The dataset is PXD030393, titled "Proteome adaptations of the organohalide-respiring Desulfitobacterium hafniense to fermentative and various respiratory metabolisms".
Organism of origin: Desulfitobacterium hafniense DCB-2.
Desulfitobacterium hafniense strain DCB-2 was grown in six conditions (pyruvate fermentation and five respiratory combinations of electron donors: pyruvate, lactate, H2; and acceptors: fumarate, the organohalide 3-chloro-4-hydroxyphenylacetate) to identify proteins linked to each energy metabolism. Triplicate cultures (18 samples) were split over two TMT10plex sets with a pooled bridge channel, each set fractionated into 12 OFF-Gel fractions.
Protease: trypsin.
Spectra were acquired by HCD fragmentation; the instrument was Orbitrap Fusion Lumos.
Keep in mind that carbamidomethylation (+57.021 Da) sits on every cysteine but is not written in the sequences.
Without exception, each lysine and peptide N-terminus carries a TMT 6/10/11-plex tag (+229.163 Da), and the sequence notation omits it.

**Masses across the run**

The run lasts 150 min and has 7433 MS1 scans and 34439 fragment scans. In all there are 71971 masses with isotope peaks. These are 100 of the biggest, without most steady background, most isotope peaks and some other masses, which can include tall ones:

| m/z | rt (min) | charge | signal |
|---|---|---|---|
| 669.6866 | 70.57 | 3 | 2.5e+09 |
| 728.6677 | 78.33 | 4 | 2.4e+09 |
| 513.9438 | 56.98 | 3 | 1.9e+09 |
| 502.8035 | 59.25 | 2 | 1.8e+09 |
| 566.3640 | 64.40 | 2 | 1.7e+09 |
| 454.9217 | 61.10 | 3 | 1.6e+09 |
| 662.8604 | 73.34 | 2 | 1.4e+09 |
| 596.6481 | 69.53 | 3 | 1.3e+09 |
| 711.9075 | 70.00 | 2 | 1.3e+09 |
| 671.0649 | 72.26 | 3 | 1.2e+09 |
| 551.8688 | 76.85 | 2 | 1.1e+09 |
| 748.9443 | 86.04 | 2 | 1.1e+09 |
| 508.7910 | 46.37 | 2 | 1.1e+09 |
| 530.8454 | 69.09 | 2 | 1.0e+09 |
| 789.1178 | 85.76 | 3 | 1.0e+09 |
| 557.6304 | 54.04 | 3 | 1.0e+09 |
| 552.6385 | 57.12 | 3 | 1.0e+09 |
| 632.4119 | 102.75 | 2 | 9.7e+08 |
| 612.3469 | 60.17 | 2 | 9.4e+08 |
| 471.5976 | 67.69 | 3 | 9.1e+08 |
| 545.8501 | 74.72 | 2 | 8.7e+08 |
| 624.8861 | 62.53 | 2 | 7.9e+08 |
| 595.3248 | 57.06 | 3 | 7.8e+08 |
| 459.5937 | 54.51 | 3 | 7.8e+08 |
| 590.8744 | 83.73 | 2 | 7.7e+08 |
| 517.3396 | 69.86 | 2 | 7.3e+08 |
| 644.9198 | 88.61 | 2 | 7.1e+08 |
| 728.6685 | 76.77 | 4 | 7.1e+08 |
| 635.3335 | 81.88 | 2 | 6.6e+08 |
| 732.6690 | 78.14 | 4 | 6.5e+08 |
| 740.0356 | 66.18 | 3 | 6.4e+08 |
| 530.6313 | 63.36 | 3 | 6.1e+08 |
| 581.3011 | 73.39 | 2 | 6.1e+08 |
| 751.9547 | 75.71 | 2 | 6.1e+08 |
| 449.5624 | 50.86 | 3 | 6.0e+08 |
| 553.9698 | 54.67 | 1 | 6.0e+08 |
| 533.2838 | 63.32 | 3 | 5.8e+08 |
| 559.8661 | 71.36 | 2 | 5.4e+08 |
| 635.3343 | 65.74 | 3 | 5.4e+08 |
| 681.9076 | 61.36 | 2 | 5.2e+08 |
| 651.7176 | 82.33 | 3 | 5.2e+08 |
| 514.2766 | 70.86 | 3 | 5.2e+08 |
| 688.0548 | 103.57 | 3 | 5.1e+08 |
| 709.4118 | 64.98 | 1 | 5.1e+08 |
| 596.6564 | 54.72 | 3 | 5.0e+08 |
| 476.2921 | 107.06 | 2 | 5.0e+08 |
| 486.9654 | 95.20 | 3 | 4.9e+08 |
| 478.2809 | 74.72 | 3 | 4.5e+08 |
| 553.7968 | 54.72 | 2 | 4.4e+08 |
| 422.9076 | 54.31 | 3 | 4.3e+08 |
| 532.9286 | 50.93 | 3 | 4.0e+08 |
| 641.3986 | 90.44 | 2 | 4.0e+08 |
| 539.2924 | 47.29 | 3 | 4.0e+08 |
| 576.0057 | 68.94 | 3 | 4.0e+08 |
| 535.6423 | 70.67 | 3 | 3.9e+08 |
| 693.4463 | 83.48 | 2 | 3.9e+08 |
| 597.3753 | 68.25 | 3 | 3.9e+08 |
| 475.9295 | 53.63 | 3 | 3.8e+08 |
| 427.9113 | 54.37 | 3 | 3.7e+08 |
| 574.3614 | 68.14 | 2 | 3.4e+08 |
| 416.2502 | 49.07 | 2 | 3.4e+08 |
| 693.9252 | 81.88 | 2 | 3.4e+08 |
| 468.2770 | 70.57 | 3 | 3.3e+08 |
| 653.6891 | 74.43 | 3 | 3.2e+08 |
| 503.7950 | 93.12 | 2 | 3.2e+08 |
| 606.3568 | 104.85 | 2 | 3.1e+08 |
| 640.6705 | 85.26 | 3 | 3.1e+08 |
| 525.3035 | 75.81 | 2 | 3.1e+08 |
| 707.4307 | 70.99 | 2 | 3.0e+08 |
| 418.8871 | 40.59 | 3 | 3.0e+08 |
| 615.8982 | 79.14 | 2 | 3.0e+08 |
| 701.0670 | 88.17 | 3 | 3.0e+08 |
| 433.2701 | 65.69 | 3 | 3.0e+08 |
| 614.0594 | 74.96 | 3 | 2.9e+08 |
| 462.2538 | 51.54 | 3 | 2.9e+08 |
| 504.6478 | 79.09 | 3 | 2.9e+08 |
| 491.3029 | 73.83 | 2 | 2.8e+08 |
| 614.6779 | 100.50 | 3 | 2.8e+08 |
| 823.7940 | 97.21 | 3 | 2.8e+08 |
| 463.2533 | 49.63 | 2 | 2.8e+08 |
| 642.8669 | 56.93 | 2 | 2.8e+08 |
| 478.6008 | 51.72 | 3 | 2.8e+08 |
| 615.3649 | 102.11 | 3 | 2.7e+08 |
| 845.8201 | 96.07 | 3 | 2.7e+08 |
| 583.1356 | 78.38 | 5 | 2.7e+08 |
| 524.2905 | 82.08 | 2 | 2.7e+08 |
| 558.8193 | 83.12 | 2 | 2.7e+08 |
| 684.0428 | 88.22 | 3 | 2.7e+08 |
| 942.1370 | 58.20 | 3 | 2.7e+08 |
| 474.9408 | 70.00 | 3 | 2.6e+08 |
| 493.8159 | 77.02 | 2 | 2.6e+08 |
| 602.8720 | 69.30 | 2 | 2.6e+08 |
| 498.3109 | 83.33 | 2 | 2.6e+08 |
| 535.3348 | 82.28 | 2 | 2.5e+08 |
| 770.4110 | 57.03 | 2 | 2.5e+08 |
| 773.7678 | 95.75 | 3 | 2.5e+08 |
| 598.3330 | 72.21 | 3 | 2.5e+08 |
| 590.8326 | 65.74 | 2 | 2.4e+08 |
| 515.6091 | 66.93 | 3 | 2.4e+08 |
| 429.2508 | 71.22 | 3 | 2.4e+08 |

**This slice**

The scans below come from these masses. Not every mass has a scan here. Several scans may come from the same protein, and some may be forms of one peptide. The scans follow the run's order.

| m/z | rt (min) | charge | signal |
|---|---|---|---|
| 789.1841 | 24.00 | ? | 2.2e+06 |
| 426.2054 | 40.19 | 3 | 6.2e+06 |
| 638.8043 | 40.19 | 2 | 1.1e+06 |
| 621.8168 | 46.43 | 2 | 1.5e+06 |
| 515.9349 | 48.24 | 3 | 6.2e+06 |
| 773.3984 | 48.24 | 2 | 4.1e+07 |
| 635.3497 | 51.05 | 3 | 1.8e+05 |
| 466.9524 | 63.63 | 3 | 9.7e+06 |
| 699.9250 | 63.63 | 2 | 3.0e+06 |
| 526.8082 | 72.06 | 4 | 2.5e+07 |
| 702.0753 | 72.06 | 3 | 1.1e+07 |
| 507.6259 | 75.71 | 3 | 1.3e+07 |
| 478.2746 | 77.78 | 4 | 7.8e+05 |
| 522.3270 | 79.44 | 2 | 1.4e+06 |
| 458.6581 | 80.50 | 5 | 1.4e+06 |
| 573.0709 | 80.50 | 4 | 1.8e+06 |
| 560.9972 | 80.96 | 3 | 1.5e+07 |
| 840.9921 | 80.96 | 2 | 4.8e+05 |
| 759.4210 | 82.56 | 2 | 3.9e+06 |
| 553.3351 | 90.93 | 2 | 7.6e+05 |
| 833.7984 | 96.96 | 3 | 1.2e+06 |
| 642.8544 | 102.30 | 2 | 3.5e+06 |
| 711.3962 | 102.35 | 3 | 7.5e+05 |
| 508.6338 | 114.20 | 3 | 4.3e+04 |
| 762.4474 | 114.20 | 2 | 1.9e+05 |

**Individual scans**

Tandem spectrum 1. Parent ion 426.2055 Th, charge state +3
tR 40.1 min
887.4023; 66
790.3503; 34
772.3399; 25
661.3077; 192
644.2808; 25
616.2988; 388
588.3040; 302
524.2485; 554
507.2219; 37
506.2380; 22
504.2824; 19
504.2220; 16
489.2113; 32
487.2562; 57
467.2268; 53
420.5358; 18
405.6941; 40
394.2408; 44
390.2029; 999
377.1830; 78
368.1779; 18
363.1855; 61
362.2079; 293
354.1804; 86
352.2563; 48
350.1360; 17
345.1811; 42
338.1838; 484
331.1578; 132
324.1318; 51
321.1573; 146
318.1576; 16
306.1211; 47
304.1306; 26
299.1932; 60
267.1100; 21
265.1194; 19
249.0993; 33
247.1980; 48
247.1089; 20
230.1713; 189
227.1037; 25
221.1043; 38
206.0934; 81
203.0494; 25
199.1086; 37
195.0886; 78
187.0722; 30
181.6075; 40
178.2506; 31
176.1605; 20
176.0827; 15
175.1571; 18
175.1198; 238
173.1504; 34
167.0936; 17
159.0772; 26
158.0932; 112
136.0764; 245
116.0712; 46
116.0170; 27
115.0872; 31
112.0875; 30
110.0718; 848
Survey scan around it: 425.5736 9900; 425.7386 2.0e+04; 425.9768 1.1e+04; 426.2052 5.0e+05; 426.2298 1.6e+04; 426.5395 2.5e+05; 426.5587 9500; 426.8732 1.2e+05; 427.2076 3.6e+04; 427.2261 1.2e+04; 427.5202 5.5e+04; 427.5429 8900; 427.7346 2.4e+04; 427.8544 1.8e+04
Peak annotations: y1 = 175.1198; y2 = 338.1838; y3 = 467.2268; y4 = 524.2485; y5 = 661.3077; y5^2 = 331.1578; y6 = 790.3503; y7 = 887.4023; b1 = 390.2029; b2 = 487.2562; b3 = 616.2988; b4^2 = 377.1830; b5^2 = 405.6941; y1-NH3 = 158.0932; y2-NH3 = 321.1573; y4-H2O = 506.2380; y4-NH3 = 507.2219; y5-NH3 = 644.2808; y6-H2O = 772.3399; b4-H2O^2 = 368.1779; a1 = 362.2079; a3 = 588.3040; internal-GE-CO = 159.0772; internal-HG-CO = 167.0936; internal-GE = 187.0722; internal-HG = 195.0886; internal-PE-CO = 199.1086; internal-PE = 227.1037; internal-EH-H2O = 249.0993; internal-EH = 267.1100; internal-EHG-H2O = 306.1211; internal-EHG = 324.1318; internal-GEY = 350.1360; immonium H = 110.0718; immonium R-NH3 = 112.0875; immonium Y = 136.0764; tag ion = 230.1713
First choice: CPEHGEYR
ID confidence: 0.99
Other candidates: none in contention
Source protein: Radical SAM domain protein (Dhaf_3141, B8G0A3)

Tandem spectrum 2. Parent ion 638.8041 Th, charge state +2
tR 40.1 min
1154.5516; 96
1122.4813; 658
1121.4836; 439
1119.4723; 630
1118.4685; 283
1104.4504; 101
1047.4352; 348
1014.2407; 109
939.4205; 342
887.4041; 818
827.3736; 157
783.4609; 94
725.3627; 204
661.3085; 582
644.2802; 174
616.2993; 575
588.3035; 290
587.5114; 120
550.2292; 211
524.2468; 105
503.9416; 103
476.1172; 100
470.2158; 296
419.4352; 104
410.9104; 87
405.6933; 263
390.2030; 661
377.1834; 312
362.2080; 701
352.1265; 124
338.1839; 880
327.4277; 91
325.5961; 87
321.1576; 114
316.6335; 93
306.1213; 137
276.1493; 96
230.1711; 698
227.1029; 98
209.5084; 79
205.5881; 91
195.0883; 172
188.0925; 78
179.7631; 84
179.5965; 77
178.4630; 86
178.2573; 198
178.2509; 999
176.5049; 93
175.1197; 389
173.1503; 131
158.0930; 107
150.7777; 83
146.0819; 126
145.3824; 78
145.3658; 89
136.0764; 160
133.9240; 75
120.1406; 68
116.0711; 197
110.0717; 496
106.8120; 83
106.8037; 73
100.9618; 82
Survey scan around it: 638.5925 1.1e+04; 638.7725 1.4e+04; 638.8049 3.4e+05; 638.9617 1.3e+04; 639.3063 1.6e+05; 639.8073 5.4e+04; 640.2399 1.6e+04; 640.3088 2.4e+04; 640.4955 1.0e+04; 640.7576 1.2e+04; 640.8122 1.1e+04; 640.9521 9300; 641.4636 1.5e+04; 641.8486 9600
Same neutral mass as scan 1, in a different charge state and at about the same time. Recurring here: scan 1's b3, b4^2, b5^2, y1, y2, y4, y5 and y7.
Peak annotations: y1 = 175.1197; y2 = 338.1839; y4 = 524.2468; y5 = 661.3085; y7 = 887.4041; b1 = 390.2030; b3 = 616.2993; b4^2 = 377.1834; b5^2 = 405.6933; b6 = 939.4205; b6^2 = 470.2158; y1-NH3 = 158.0930; y2-NH3 = 321.1576; y5-NH3 = 644.2802; a1 = 362.2080; a3 = 588.3035; internal-HG = 195.0883; internal-PE = 227.1029; internal-PEHGE = 550.2292; immonium H = 110.0717; immonium Y = 136.0764; tag ion = 230.1711
First choice: CPEHGEYR
ID confidence: 0.98
Other candidates: none in contention
Source protein: Radical SAM domain protein (Dhaf_3141, B8G0A3)

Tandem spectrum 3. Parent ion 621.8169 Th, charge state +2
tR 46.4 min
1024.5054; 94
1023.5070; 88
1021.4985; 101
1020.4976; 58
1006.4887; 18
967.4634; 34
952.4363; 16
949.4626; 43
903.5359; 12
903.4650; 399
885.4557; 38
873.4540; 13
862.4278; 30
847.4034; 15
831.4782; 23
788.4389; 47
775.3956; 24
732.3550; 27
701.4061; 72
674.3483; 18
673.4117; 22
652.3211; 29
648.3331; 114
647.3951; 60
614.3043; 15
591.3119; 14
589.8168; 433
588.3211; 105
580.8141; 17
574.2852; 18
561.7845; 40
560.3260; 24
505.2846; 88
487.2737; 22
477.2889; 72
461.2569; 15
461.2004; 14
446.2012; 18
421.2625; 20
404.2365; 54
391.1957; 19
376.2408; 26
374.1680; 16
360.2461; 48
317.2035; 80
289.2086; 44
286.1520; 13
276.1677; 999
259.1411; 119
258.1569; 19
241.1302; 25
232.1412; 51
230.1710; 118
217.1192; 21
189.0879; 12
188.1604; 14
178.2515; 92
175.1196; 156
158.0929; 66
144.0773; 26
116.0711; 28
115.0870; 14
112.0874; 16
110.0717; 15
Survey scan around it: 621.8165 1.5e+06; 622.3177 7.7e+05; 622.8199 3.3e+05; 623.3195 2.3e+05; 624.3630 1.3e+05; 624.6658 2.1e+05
Peak annotations: y1 = 175.1196; y2 = 276.1677; y3 = 391.1957; y5 = 591.3119; b1 = 317.2035; b2 = 404.2365; b3 = 505.2846; b4 = 652.3211; b7 = 967.4634; y1-NH3 = 158.0929; y2-H2O = 258.1569; y2-NH3 = 259.1411; y3-NH3 = 374.1680; y4-NH3 = 461.2004; y5-NH3 = 574.2852; y6-CH4SO = 674.3483; y7-CH4SO = 775.3956; y8-CH4SO = 862.4278; b3-H2O = 487.2737; b4-CH4SO = 588.3211; b5-CH4SO = 701.4061; b6-CH4SO = 788.4389; b7-CH4SO = 903.4650; b7-H2O = 949.4626; a1 = 289.2086; a2 = 376.2408; a3 = 477.2889; precursor-CH4SO^2 = 589.8168; internal-ST = 189.0879; immonium R-NH3 = 112.0874; tag ion = 230.1710
First choice: SSTM(ox)ISDTR
ID confidence: 0.99
Other candidates: none in contention
Source protein: Radical SAM domain protein (Dhaf_3141, B8G0A3)

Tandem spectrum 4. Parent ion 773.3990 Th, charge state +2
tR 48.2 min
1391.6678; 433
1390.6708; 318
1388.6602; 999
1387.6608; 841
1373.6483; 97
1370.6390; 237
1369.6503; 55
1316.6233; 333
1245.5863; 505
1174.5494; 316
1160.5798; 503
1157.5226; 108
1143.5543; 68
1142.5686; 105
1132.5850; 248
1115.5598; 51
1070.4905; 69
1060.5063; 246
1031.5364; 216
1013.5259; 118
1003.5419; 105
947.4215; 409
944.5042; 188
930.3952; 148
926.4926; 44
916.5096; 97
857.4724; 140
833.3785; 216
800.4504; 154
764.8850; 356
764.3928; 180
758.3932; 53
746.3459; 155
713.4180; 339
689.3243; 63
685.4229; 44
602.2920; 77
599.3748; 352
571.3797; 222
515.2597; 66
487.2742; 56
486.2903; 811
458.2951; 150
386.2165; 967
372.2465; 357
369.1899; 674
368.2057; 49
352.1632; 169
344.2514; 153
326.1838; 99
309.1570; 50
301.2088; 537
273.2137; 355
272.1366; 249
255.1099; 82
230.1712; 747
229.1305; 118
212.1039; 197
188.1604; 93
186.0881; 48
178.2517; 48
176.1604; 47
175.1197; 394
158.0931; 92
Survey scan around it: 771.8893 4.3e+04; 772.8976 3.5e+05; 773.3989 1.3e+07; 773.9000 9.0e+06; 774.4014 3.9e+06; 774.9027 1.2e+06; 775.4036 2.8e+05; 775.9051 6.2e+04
Peak annotations: y1 = 175.1197; y3 = 386.2165; y4 = 515.2597; y5 = 602.2920; y6 = 689.3243; y7 = 746.3459; y8 = 833.3785; y9 = 947.4215; y10 = 1060.5063; y11 = 1174.5494; y12 = 1245.5863; b1 = 301.2088; b2 = 372.2465; b3 = 486.2903; b4 = 599.3748; b5 = 713.4180; b6 = 800.4504; b7 = 857.4724; b8 = 944.5042; b9 = 1031.5364; b10 = 1160.5798; y1-NH3 = 158.0931; y2-NH3 = 272.1366; y3-H2O = 368.2057; y3-NH3 = 369.1899; y9-NH3 = 930.3952; y11-NH3 = 1157.5226; b8-H2O = 926.4926; b9-H2O = 1013.5259; b10-H2O = 1142.5686; b10-NH3 = 1143.5543; a1 = 273.2137; a2 = 344.2514; a3 = 458.2951; a4 = 571.3797; a5 = 685.4229; a8 = 916.5096; a9 = 1003.5419; a10 = 1132.5850; precursor-H2O^2 = 764.3928; precursor-NH3^2 = 764.8850; internal-AN = 186.0881; internal-PN = 212.1039; tag ion = 230.1712
First choice: AANINSGSSEPNR
ID confidence: 0.99
Other candidates: none in contention
Source protein: Large ribosomal subunit protein uL11 (rplK, B8G1V0)

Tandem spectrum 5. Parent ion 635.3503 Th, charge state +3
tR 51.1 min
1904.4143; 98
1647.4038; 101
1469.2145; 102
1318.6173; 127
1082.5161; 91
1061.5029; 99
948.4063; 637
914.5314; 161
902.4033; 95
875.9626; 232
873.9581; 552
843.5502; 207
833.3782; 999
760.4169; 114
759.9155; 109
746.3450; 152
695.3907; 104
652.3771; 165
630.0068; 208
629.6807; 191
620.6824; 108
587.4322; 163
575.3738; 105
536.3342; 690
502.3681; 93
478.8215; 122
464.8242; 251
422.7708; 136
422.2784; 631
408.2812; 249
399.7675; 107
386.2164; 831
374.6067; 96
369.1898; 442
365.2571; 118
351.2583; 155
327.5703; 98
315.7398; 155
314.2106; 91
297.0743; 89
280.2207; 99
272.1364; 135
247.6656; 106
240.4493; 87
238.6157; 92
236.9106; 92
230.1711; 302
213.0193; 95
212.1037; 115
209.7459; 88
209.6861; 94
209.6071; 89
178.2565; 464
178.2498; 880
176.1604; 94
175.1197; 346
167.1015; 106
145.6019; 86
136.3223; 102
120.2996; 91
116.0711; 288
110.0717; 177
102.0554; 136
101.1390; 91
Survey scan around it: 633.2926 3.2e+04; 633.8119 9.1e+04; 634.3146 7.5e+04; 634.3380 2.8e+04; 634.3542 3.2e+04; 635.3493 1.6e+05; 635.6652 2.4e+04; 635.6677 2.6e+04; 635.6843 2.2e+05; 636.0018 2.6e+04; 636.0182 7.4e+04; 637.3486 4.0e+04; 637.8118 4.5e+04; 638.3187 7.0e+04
Against scan 4, the neutral mass is about 358.25 Da heavier. The peaks in common include that scan's y1, y3, y7 and y8.
Peak annotations: y1 = 175.1197; y3 = 386.2164; y7 = 746.3450; y8 = 833.3782; y9 = 948.4063; b1 = 587.4322; b3^2 = 365.2571; b4 = 843.5502; b4^2 = 422.2784; b5^2 = 478.8215; b6^2 = 536.3342; b10^2 = 695.3907; b11^2 = 759.9155; y2-NH3 = 272.1364; y3-NH3 = 369.1898; internal-PN = 212.1037; immonium E = 102.0554; tag ion = 230.1711; b11^2 13C = 760.4169
First choice: KAANIN(deam)SGSSEPNR
ID confidence: 0.99
Other candidates: none in contention
Source protein: Large ribosomal subunit protein uL11 (rplK, B8G1V0)

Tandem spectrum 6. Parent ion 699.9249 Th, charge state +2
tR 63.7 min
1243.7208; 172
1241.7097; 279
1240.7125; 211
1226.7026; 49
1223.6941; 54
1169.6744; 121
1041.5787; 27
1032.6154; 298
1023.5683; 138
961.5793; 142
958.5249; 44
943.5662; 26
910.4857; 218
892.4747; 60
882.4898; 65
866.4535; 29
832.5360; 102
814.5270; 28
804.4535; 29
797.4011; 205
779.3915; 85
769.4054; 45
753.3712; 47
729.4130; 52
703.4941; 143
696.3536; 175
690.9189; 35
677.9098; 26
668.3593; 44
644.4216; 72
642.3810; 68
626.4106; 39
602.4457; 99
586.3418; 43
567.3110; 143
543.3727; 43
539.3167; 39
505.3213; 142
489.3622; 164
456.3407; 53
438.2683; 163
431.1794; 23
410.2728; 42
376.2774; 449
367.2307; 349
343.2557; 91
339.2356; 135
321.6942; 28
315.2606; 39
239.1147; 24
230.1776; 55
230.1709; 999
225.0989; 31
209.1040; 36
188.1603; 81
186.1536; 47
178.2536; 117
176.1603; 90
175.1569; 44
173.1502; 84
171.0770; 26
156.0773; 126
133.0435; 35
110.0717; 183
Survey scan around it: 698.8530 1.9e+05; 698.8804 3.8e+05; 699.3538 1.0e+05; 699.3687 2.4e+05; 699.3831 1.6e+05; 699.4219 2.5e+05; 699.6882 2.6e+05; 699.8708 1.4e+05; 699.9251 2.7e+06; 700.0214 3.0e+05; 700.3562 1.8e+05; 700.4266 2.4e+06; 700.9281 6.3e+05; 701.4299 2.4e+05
Peak annotations: y1 = 376.2774; y2 = 489.3622; y3 = 602.4457; y4 = 703.4941; y5 = 832.5360; y6 = 961.5793; y7 = 1032.6154; b1 = 367.2307; b2 = 438.2683; b3 = 567.3110; b4 = 696.3536; b5 = 797.4011; b6 = 910.4857; b7 = 1023.5683; y5-H2O = 814.5270; y6-H2O = 943.5662; b5-H2O = 779.3915; b6-H2O = 892.4747; a1 = 339.2356; a2 = 410.2728; a3 = 539.3167; a4 = 668.3593; a5 = 769.4054; a6 = 882.4898; precursor-H2O^2 = 690.9189; internal-AEET = 431.1794; immonium H = 110.0717; tag ion = 230.1709
First choice: HAEETLIK
ID confidence: 0.99
Other candidates: none in contention
Source protein: Probable D-serine dehydratase (dsdA, Q24WR0)

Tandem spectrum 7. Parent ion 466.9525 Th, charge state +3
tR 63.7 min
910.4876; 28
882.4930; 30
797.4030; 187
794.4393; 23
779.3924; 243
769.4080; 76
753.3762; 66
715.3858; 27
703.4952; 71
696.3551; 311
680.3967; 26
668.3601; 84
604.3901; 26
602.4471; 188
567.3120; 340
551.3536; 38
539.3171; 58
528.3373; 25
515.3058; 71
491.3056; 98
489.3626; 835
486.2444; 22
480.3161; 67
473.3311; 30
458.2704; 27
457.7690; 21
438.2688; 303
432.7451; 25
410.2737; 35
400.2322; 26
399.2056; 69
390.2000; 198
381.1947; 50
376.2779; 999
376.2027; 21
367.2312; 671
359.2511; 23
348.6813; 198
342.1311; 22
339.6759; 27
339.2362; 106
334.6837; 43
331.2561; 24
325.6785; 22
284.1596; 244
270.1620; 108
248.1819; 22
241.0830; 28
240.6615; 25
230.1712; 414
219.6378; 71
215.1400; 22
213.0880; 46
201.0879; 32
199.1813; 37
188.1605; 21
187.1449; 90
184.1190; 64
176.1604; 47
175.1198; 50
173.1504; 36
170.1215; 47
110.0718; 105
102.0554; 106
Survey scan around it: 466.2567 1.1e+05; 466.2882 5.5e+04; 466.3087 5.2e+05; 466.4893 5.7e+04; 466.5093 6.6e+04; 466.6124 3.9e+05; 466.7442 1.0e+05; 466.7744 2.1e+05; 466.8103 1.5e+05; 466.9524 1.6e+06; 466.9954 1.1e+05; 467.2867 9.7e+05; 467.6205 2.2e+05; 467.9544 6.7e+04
The same neutral mass as scan 6, at another charge and at about the same time. The peaks in common include scan 6's b3, b4, b5, b6, y1, y2, y3 and y4.
Peak annotations: y1 = 376.2779; y2 = 489.3626; y3 = 602.4471; y4 = 703.4952; b1 = 367.2312; b1^2 = 184.1190; b2 = 438.2688; b2^2 = 219.6378; b3 = 567.3120; b3^2 = 284.1596; b4 = 696.3551; b4^2 = 348.6813; b5 = 797.4030; b5^2 = 399.2056; b6 = 910.4876; y1-NH3 = 359.2511; b4-H2O^2 = 339.6759; b5-H2O = 779.3924; b5-H2O^2 = 390.2000; a1 = 339.2362; a2 = 410.2737; a3 = 539.3171; a4 = 668.3601; a5 = 769.4080; a6 = 882.4930; internal-TL-CO = 187.1449; internal-AE = 201.0879; internal-TL = 215.1400; immonium E = 102.0554; immonium H = 110.0718; tag ion = 230.1712
First choice: HAEETLIK
ID confidence: 0.99
Other candidates: none in contention
Source protein: Probable D-serine dehydratase (dsdA, Q24WR0)
Another precursor seems to contribute: HLAENLDK/3 at m/z 466.61, with b2 = 480.3161; y2 = 491.3056; b3 = 551.3536; y3 = 604.3901; b4 = 680.3967; b5 = 794.4393

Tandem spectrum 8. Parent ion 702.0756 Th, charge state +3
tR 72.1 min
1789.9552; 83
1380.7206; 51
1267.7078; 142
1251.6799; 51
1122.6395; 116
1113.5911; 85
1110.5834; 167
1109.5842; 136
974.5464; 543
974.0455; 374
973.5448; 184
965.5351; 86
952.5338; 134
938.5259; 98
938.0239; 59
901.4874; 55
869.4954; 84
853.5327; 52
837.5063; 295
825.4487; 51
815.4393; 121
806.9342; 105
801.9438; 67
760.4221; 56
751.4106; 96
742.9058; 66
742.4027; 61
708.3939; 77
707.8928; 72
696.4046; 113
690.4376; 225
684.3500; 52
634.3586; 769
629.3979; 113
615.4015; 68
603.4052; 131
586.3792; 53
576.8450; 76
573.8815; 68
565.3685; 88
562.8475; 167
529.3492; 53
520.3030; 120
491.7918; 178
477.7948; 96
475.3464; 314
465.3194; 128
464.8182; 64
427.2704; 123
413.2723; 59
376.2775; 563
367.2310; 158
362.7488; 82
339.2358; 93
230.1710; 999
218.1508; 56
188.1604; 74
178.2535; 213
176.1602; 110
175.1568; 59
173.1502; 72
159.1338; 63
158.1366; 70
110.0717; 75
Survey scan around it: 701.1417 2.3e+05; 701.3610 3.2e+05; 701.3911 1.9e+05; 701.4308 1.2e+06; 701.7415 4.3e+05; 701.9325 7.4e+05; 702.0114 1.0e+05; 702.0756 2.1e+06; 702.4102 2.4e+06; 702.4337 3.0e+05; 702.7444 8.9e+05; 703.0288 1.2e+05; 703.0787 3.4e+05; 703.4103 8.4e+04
Peak annotations: y1 = 376.2775; y2 = 475.3464; y3 = 603.4052; y4 = 690.4376; y5 = 837.5063; y6 = 952.5338; y8 = 1122.6395; y9 = 1251.6799; y10 = 1380.7206; y11^2 = 869.4954; b1 = 367.2310; b2^2 = 362.7488; b3 = 853.5327; b3^2 = 427.2704; b4^2 = 491.7918; b5^2 = 520.3030; b6^2 = 576.8450; b7 = 1267.7078; b7^2 = 634.3586; b8^2 = 707.8928; b9^2 = 751.4106; b10^2 = 815.4393; y3-NH3 = 586.3792; b9-H2O^2 = 742.4027; a1 = 339.2358; precursor-NH3^3 = 696.4046; immonium H = 110.0717; tag ion = 230.1710; b8^2 13C = 708.3939; b9-H2O^2 13C = 742.9058
First choice: HKEEGLDFSQVK
ID confidence: 0.99
Other candidates: none in contention
Source protein: Glucosamine-6-phosphate deaminase (Dhaf_1549, B8FP74)

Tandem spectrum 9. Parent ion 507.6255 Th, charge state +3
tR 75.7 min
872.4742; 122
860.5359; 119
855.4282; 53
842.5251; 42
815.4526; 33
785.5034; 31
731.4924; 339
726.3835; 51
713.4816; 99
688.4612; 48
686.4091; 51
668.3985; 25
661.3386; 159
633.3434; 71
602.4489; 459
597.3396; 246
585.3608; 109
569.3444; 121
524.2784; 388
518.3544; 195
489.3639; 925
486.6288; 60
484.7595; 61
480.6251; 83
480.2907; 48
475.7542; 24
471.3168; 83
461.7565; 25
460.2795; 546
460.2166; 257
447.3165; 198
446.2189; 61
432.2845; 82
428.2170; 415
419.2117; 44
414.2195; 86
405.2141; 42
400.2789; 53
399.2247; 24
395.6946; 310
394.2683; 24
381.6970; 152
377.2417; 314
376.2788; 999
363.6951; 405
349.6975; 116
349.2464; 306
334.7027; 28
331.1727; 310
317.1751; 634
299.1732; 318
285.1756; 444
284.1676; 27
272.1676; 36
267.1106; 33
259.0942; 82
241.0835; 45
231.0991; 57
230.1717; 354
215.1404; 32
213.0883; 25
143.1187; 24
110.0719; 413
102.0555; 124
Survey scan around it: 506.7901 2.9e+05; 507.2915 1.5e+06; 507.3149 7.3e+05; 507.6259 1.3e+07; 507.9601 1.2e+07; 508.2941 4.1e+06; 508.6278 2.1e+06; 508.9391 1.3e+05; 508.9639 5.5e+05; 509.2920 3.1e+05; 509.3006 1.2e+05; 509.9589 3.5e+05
Peak annotations: y1 = 376.2788; y2 = 489.3639; y3 = 602.4489; y4 = 731.4924; y5 = 860.5359; b1 = 377.2417; b2 = 524.2784; b3 = 661.3386; b3^2 = 331.1727; b4^2 = 395.6946; b5^2 = 460.2166; y4-H2O = 713.4816; y5-H2O = 842.5251; b2-CH4SO = 460.2795; b3-CH4SO = 597.3396; b4-CH4SO = 726.3835; b5-CH4SO = 855.4282; a1 = 349.2464; a3 = 633.3434; internal-EE-CO = 231.0991; internal-EE-H2O = 241.0835; internal-EE = 259.0942; internal-HE = 267.1106; immonium E = 102.0555; immonium H = 110.0719; tag ion = 230.1717
First choice: FM(ox)HEELLK
ID confidence: 0.99
Other candidates: none in contention
Source protein: Glucosamine-6-phosphate deaminase (Dhaf_1549, B8FP74)

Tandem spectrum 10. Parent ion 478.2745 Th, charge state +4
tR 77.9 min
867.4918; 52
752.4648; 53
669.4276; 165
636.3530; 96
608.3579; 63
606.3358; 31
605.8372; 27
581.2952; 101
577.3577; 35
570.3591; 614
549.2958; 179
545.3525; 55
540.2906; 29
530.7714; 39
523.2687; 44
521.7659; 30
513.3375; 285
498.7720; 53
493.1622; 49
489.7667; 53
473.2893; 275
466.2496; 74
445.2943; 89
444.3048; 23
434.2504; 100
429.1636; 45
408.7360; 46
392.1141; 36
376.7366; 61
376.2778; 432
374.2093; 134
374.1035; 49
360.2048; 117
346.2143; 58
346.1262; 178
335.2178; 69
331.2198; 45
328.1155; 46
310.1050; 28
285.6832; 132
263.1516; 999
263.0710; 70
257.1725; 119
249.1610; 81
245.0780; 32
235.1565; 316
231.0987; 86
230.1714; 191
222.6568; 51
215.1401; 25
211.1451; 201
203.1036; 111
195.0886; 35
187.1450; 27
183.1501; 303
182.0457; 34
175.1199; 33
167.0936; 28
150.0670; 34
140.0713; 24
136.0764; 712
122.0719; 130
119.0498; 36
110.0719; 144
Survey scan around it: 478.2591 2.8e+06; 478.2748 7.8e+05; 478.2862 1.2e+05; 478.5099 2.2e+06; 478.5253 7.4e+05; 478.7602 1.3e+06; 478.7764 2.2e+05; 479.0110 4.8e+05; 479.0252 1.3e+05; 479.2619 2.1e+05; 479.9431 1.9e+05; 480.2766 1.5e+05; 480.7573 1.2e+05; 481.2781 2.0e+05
Peak annotations: nothing assigned
First choice: unidentified

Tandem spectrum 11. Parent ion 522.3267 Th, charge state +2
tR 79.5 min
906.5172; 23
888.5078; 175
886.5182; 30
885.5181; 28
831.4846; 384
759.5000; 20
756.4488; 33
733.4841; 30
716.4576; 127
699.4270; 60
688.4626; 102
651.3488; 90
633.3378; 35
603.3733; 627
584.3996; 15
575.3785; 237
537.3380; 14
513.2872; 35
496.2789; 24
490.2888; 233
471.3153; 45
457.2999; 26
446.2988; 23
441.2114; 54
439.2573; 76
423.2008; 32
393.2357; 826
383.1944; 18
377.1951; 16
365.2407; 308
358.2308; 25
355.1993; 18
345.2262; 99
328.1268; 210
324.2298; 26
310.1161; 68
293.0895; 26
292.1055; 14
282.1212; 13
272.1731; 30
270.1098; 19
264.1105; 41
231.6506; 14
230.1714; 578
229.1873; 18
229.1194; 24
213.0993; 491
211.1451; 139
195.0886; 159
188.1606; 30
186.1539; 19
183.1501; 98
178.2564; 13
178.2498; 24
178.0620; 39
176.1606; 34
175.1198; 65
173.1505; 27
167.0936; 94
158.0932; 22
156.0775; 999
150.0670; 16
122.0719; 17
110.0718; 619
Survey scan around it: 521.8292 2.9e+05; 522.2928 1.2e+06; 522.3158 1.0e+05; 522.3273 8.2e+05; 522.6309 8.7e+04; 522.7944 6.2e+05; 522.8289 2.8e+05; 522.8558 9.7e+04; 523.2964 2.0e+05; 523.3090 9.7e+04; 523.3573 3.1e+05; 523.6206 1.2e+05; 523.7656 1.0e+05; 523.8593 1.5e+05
Peak annotations: y1 = 175.1198; y3 = 345.2262; b2 = 358.2308; b3 = 471.3153; b4 = 584.3996; b5 = 699.4270; b6 = 756.4488; y1-NH3 = 158.0932; tag ion = 230.1714
First choice: GAIIDGLR
ID confidence: 0.90
Other candidates: none in contention
Source protein: RNA polymerase, sigma 28 subunit, FliA/WhiG (Dhaf_4127, B8FTP4)

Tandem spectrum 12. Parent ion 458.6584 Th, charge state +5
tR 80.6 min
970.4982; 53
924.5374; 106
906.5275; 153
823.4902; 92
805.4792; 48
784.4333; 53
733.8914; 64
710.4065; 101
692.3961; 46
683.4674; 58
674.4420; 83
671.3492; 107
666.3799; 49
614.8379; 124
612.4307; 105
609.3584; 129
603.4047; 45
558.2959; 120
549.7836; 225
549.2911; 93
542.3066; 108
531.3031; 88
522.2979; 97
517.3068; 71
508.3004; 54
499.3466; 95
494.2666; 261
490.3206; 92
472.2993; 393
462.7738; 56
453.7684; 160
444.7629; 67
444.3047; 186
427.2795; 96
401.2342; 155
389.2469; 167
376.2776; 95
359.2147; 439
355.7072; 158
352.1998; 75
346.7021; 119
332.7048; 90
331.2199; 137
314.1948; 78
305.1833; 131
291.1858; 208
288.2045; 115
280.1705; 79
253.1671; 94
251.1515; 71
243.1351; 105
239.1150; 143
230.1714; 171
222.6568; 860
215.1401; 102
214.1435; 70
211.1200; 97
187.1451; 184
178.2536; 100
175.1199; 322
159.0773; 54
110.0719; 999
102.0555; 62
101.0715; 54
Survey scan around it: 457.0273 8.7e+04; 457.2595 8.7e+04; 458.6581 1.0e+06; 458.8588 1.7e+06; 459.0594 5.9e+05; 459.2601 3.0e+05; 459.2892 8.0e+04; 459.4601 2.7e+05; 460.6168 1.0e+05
Peak annotations: y1 = 175.1199; y2 = 331.2199; y3 = 444.3047; y3^2 = 222.6568; y4^2 = 280.1705; y6^2 = 401.2342; y8^2 = 494.2666; y9^2 = 558.2959; y10^2 = 614.8379; y12^2 = 733.8914; b1 = 359.2147; b2 = 472.2993; b3 = 609.3584; b3^2 = 305.1833; b4 = 710.4065; b4^2 = 355.7072; b5 = 823.4902; b6 = 924.5374; b6^2 = 462.7738; b7^2 = 531.3031; y2-NH3 = 314.1948; y3-NH3 = 427.2795; y3-NH3^2 = 214.1435; y4-NH3 = 542.3066; y5-NH3 = 671.3492; y6-NH3 = 784.4333; y8-NH3 = 970.4982; y9-H2O^2 = 549.2911; y9-NH3^2 = 549.7836; b4-H2O = 692.3961; b4-H2O^2 = 346.7021; b5-H2O = 805.4792; b6-H2O = 906.5275; b6-H2O^2 = 453.7684; b7-H2O^2 = 522.2979; internal-TI-CO = 187.1451; internal-HT-CO = 211.1200; internal-TI = 215.1401; internal-HT = 239.1150; internal-EL = 243.1351; internal-LH = 251.1515; internal-LHT = 352.1998; immonium Q = 101.0715; immonium E = 102.0555; immonium H = 110.0719; tag ion = 230.1714
First choice: ELHTITHLQGELEDLRR
ID confidence: 0.99
Other candidates: none in contention
Source protein: DNA repair protein RecN (Dhaf_3483, B8FQ40)

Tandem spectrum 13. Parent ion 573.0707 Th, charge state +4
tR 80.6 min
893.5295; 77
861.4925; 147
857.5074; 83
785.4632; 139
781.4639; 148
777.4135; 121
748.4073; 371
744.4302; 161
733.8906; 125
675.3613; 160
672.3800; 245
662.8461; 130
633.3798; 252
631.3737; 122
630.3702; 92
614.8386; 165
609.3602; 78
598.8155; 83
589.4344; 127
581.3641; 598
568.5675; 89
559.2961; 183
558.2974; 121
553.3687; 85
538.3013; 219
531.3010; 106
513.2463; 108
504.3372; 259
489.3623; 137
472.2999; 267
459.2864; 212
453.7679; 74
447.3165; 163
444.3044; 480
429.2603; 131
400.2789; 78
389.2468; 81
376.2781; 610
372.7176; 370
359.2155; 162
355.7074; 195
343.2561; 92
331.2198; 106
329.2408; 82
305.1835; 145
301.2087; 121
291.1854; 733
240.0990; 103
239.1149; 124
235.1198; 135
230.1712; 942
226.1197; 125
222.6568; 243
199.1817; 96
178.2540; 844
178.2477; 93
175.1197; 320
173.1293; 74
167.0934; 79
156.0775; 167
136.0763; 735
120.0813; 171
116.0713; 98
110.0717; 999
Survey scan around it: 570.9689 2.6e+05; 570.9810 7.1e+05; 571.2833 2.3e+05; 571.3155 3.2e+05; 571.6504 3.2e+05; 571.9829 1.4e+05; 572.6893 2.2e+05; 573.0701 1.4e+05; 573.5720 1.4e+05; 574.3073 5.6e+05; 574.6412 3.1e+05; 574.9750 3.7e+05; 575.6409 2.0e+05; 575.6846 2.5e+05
Same neutral mass as scan 12, at another charge and at about the same time. Shared peaks include scan 12's b7^2, y1, y2, y3, y3^2, y9^2, y10^2 and y12^2.
Peak annotations: y1 = 175.1197; y2 = 331.2198; y3 = 444.3044; y3^2 = 222.6568; y9^2 = 558.2974; y10^2 = 614.8386; y12^2 = 733.8906; b1 = 359.2155; b2 = 472.2999; b3 = 609.3602; b3^2 = 305.1835; b4^2 = 355.7074; b7^2 = 531.3010; b6-H2O^2 = 453.7679; a3 = 581.3641; precursor-H2O^4 = 568.5675; immonium H = 110.0717; tag ion = 230.1712
First choice: ELHTITHLQGELEDLRR
ID confidence: 0.99
Other candidates: none in contention
Source protein: DNA repair protein RecN (Dhaf_3483, B8FQ40)

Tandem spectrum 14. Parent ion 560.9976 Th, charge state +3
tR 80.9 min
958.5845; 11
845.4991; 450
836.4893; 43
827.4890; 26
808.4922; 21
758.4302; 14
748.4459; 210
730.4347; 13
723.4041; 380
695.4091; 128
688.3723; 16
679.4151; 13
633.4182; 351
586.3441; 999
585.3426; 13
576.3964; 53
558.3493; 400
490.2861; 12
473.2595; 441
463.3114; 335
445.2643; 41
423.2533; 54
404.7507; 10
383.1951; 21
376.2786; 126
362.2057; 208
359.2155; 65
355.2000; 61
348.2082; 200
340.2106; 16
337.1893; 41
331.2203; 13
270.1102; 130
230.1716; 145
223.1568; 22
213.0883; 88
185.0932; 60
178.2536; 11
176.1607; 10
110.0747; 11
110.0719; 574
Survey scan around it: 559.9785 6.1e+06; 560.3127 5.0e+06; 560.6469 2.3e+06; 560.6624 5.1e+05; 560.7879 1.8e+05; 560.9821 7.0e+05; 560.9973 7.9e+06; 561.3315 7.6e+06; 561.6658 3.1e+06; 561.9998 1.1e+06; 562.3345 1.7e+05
Peak annotations: y1 = 376.2786; y2 = 463.3114; y3 = 576.3964; y4 = 633.4182; y5 = 748.4459; y6 = 845.4991; y6^2 = 423.2533; y7 = 958.5845; b1 = 359.2155; b2 = 473.2595; b3 = 586.3441; b4 = 723.4041; b4^2 = 362.2057; b5 = 836.4893; y2-H2O^2 = 223.1568; y5-H2O = 730.4347; y6-H2O = 827.4890; a1 = 331.2203; a2 = 445.2643; a3 = 558.3493; a4 = 695.4091; a5 = 808.4922; internal-PD-CO = 185.0932; internal-PD = 213.0883; internal-PDG = 270.1102; internal-HIP = 348.2082; internal-IPDG = 383.1951; immonium H = 110.0719; tag ion = 230.1716
First choice: ENIHIPDGLSK
ID confidence: 0.99
Other candidates: none in contention
Source protein: Glucosamine-6-phosphate deaminase (Dhaf_1549, B8FP74)

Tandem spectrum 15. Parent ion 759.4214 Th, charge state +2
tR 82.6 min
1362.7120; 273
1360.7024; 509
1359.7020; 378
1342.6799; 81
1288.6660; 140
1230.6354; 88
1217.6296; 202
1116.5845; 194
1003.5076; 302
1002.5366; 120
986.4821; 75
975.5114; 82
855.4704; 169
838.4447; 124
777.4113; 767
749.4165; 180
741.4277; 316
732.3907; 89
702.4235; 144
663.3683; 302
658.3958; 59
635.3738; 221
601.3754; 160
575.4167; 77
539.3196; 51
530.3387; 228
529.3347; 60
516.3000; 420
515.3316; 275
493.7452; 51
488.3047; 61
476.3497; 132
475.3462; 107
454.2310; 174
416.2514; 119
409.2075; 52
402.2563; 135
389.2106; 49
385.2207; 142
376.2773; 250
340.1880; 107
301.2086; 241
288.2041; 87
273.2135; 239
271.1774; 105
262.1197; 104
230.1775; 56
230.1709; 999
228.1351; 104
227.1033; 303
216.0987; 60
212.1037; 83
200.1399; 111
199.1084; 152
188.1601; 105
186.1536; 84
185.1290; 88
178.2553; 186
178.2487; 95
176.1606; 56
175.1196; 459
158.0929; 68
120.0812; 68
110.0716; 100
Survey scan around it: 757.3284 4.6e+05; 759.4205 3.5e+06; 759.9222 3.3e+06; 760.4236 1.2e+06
Peak annotations: y1 = 175.1196; y2 = 288.2041; y4 = 515.3316; y6 = 741.4277; y7 = 855.4704; y8 = 1002.5366; y10 = 1217.6296; b1 = 301.2086; b2 = 402.2563; b3 = 516.3000; b4 = 663.3683; b5 = 777.4113; b7 = 1003.5076; b8 = 1116.5845; b9 = 1230.6354; y1-NH3 = 158.0929; y2-NH3 = 271.1774; y3-NH3 = 385.2207; y7-NH3 = 838.4447; b7-NH3 = 986.4821; a1 = 273.2135; a3 = 488.3047; a4 = 635.3738; a5 = 749.4165; a7 = 975.5114; internal-PE-CO = 199.1084; internal-IN-CO = 200.1399; internal-NP = 212.1037; internal-TN = 216.0987; internal-PE = 227.1033; internal-IN = 228.1351; internal-NF = 262.1197; internal-PEI = 340.1880; internal-NPEI = 454.2310; immonium F = 120.0812; tag ion = 230.1709
First choice: ATNFNPEINIR
ID confidence: 0.99
Other candidates: none in contention
Source protein: Saccharopine dehydrogenase (Dhaf_1555, B8FP80)

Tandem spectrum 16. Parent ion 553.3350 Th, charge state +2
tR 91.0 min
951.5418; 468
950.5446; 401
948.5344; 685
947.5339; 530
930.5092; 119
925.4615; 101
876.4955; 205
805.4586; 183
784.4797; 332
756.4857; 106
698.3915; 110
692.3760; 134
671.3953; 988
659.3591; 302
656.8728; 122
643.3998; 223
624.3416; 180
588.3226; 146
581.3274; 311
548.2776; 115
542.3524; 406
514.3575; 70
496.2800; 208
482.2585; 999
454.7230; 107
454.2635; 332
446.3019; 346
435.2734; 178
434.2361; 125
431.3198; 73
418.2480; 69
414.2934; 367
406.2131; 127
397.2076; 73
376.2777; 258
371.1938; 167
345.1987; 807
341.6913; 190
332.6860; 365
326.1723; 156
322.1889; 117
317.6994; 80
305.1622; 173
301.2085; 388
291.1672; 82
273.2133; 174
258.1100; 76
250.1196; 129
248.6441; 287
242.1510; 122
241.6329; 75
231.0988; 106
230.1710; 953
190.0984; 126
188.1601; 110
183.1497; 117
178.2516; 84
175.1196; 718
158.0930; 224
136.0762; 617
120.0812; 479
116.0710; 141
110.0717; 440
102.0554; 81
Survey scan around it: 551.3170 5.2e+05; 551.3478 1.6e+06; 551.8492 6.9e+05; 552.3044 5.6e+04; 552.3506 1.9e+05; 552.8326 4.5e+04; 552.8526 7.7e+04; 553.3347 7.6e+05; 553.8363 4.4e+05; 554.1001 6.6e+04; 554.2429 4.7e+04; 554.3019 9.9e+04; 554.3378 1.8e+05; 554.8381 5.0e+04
Peak annotations: y1 = 175.1196; y2 = 322.1889; y3 = 435.2734; y5 = 692.3760; y6 = 805.4586; b1 = 301.2085; b2 = 414.2934; b3 = 542.3524; b4 = 671.3953; b5 = 784.4797; y1-NH3 = 158.0930; y2-NH3 = 305.1622; y3-NH3 = 418.2480; a1 = 273.2133; a3 = 514.3575; a4 = 643.3998; a5 = 756.4857; internal-LQE = 371.1938; immonium E = 102.0554; immonium F = 120.0812; tag ion = 230.1710
First choice: ALQEIFR
ID confidence: 0.99
Other candidates: none in contention
Source protein: DNA repair protein RecN (Dhaf_3483, B8FQ40)

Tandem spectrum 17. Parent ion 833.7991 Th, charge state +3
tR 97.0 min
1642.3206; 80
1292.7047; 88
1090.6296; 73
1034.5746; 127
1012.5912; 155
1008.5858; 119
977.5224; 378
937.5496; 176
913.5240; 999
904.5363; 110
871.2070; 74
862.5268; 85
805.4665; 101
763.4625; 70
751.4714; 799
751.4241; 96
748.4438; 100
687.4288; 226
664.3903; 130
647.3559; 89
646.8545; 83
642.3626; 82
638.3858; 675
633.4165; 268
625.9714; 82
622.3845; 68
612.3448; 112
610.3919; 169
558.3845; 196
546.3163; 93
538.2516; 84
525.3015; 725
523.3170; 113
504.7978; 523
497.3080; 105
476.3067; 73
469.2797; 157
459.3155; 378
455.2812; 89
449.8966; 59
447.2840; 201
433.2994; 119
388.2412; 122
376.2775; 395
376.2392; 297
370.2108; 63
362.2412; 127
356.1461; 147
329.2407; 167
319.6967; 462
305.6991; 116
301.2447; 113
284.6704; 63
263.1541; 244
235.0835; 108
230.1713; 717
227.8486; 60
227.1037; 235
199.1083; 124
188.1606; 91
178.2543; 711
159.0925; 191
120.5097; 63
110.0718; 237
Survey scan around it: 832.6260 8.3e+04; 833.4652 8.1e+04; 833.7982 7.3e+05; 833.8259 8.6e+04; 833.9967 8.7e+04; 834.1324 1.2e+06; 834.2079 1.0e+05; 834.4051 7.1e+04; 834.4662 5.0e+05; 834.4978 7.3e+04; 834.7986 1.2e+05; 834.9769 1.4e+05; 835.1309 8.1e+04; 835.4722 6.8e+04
Peak annotations: y1 = 376.2775; y2 = 523.3170; y3 = 622.3845; y4 = 751.4241; y6 = 977.5224; b2 = 388.2412; b3 = 525.3015; b3^2 = 263.1541; b4 = 638.3858; b4^2 = 319.6967; b5 = 751.4714; b5^2 = 376.2392; b6 = 937.5496; b6^2 = 469.2797; b7 = 1008.5858; b7^2 = 504.7978; b10^2 = 612.3448; y2-CH4SO = 459.3155; y3-CH4SO = 558.3845; y4-CH4SO = 687.4288; y6-CH4SO = 913.5240; y7-CH4SO = 1012.5912; b8-H2O^2 = 546.3163; b11-H2O = 1292.7047; b11-H2O^2 = 646.8545; a3 = 497.3080; a4 = 610.3919; internal-PE-CO = 199.1083; internal-PE = 227.1037; internal-PEE = 356.1461; immonium H = 110.0718; immonium W = 159.0925; tag ion = 230.1713; b11-H2O^2 13C = 647.3559
First choice: GTHLIWATGGSLVPEEVM(ox)K
ID confidence: 0.99
Other candidates: none in contention
Source protein: a variant or close relative of Probable D-serine dehydratase (dsdA, Q24WR0)

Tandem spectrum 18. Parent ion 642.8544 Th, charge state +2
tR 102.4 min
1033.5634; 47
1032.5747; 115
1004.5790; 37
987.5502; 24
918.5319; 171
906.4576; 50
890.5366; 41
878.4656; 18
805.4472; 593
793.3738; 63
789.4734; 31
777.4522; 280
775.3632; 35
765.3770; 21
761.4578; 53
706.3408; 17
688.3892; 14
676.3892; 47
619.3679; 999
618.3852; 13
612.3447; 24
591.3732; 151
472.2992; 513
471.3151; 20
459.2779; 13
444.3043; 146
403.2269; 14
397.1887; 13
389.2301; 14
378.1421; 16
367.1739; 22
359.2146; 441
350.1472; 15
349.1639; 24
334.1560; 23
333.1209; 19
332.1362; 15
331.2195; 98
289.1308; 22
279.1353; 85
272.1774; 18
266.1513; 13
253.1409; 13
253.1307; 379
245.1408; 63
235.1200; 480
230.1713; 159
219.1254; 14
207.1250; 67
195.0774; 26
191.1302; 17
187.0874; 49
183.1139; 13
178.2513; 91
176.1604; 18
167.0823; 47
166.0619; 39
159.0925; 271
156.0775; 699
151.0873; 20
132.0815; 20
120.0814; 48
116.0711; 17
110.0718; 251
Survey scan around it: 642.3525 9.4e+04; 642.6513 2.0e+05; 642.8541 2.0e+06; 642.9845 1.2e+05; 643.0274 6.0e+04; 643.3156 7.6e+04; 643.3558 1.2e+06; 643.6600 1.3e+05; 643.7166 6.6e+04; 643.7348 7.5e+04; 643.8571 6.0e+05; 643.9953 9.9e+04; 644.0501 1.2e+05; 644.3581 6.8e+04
Peak annotations: y1 = 156.0775; y2 = 253.1307; y3 = 367.1739; b1 = 359.2146; b2 = 472.2992; b3 = 619.3679; b4 = 805.4472; b5 = 918.5319; b6 = 1032.5747; y2-H2O = 235.1200; y3-H2O = 349.1639; y3-NH3 = 350.1472; a1 = 331.2195; a2 = 444.3043; a3 = 591.3732; a4 = 777.4522; a5 = 890.5366; a6 = 1004.5790; internal-FW = 334.1560; immonium H = 110.0718; immonium F = 120.0814; immonium W = 159.0925; tag ion = 230.1713
First choice: EIFWINPH
ID confidence: 0.99
Other candidates: none in contention
Source protein: Probable D-serine dehydratase (dsdA, Q24WR0)

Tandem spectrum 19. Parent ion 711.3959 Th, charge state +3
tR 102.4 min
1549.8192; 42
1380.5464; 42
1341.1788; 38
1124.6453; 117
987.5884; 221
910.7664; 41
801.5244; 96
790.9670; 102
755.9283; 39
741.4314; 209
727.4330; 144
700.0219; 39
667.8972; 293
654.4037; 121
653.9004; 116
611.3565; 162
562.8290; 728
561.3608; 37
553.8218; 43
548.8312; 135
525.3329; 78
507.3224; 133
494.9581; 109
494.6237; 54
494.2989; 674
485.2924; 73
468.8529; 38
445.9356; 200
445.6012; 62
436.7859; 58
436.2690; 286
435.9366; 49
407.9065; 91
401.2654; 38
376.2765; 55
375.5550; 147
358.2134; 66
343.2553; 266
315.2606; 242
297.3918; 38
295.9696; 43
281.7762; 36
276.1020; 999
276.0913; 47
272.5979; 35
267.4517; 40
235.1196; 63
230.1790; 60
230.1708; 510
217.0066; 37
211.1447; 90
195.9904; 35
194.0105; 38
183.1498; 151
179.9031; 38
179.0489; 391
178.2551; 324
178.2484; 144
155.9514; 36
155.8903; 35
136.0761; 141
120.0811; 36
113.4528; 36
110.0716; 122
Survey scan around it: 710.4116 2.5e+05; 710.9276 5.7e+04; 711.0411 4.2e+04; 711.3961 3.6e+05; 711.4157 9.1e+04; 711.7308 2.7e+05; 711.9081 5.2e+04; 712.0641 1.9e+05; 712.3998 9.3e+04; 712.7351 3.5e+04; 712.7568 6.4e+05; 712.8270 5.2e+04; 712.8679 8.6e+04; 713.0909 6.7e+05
Peak annotations: y1 = 179.0489; y2 = 276.1020; b3 = 801.5244; b3^2 = 401.2654; b4^2 = 436.7859; b5 = 987.5884; b5^2 = 494.2989; b6 = 1124.6453; b6^2 = 562.8290; b7^2 = 611.3565; b8^2 = 667.8972; b9^2 = 741.4314; b10^2 = 790.9670; b5-H2O^2 = 485.2924; b6-H2O^2 = 553.8218; internal-PL-CO = 183.1498; internal-PL = 211.1447; internal-HP = 235.1196; internal-PLF = 358.2134; immonium H = 110.0716; immonium F = 120.0811; immonium Y = 136.0761; tag ion = 230.1708
First choice: KVDADHPLFVYLPC
ID confidence: 0.99
Other candidates: none in contention
Source protein: Probable D-serine dehydratase (dsdA, Q24WR0)

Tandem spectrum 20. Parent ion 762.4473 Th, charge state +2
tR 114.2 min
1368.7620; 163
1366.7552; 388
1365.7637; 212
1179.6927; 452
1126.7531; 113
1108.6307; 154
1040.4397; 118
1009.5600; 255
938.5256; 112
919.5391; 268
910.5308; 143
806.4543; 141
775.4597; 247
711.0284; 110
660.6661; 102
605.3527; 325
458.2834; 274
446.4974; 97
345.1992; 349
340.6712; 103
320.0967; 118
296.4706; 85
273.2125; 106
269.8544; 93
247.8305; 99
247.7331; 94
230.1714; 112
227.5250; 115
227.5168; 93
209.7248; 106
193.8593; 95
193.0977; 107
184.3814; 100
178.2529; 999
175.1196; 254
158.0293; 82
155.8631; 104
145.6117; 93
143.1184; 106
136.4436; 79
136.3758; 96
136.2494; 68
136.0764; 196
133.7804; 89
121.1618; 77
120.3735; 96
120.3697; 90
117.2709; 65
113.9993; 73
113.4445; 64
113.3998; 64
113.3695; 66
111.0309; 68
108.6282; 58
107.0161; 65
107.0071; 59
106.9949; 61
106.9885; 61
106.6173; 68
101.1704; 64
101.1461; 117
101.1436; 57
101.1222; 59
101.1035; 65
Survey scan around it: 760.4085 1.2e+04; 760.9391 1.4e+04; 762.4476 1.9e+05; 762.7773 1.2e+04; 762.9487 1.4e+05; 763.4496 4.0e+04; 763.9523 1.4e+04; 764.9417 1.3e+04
Peak annotations: y1 = 175.1196; y8 = 806.4543; y9 = 919.5391; y11 = 1179.6927; b1 = 345.1992; b2 = 458.2834; b3 = 605.3527; b5 = 775.4597; b6 = 938.5256; b7 = 1009.5600; b8 = 1108.6307; a6 = 910.5308; immonium Y = 136.0764; tag ion = 230.1714
First choice: DLFLGYAVAGLR
ID confidence: 0.99
Other candidates: none in contention
Source protein: Probable D-serine dehydratase (dsdA, Q24WR0)

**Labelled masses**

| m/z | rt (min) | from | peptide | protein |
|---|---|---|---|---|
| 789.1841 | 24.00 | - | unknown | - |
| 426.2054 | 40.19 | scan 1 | CPEHGEYR | Radical SAM domain protein (B8G0A3) |
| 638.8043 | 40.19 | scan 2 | CPEHGEYR | Radical SAM domain protein (B8G0A3) |
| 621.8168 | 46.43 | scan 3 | SSTM(ox)ISDTR | Radical SAM domain protein (B8G0A3) |
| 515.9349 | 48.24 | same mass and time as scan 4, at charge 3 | AANINSGSSEPNR | rplK |
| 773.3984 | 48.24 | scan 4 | AANINSGSSEPNR | rplK |
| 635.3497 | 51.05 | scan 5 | KAANIN(deam)SGSSEPNR | rplK |
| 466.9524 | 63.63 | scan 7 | HAEETLIK | dsdA |
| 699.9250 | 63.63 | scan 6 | HAEETLIK | dsdA |
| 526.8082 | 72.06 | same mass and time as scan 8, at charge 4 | HKEEGLDFSQVK | Glucosamine-6-phosphate deaminase (B8FP74) |
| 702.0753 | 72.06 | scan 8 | HKEEGLDFSQVK | Glucosamine-6-phosphate deaminase (B8FP74) |
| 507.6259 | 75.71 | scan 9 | FM(ox)HEELLK | Glucosamine-6-phosphate deaminase (B8FP74) |
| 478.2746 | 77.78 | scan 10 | unknown | - |
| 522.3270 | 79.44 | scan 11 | GAIIDGLR | RNA polymerase, sigma 28 subunit, FliA/WhiG (B8FTP4) |
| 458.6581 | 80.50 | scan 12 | ELHTITHLQGELEDLRR | DNA repair protein RecN (B8FQ40) |
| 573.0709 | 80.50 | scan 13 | ELHTITHLQGELEDLRR | DNA repair protein RecN (B8FQ40) |
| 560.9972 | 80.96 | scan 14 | ENIHIPDGLSK | Glucosamine-6-phosphate deaminase (B8FP74) |
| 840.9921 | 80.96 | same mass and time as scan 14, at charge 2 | ENIHIPDGLSK | Glucosamine-6-phosphate deaminase (B8FP74) |
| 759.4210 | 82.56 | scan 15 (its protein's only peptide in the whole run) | ATNFNPEINIR | Saccharopine dehydrogenase (B8FP80) (rests on one peptide) |
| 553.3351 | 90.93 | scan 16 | ALQEIFR | DNA repair protein RecN (B8FQ40) |
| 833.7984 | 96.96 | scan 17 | GTHLIWATGGSLVPEEVM(ox)K | a variant or close relative of dsdA |
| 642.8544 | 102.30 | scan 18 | EIFWINPH | dsdA |
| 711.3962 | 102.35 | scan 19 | KVDADHPLFVYLPC | dsdA |
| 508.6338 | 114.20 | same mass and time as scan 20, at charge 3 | DLFLGYAVAGLR | dsdA |
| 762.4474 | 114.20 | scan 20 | DLFLGYAVAGLR | dsdA |

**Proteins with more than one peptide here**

- Scans 1, 2 and 3: 2 peptides of Radical SAM domain protein (Dhaf_3141, B8G0A3). These scans cover residues 2-10 and 37-44 of its 441 residues.
- Scans 4 and 5: 2 peptides of Large ribosomal subunit protein uL11 (rplK, B8G1V0). These scans cover residues 81-94 of its 142 residues.
- Scans 6, 7, 17, 18, 19 and 20: 5 peptides of Probable D-serine dehydratase (dsdA, Q24WR0) or of its close relatives.
- Scans 8, 9 and 14: 3 peptides of Glucosamine-6-phosphate deaminase (Dhaf_1549, B8FP74). These scans cover residues 51-62, 89-96 and 103-113 of its 271 residues.
- Scans 12, 13 and 16: 2 peptides of DNA repair protein RecN (Dhaf_3483, B8FQ40). These scans cover residues 255-261 and 334-350 of its 555 residues.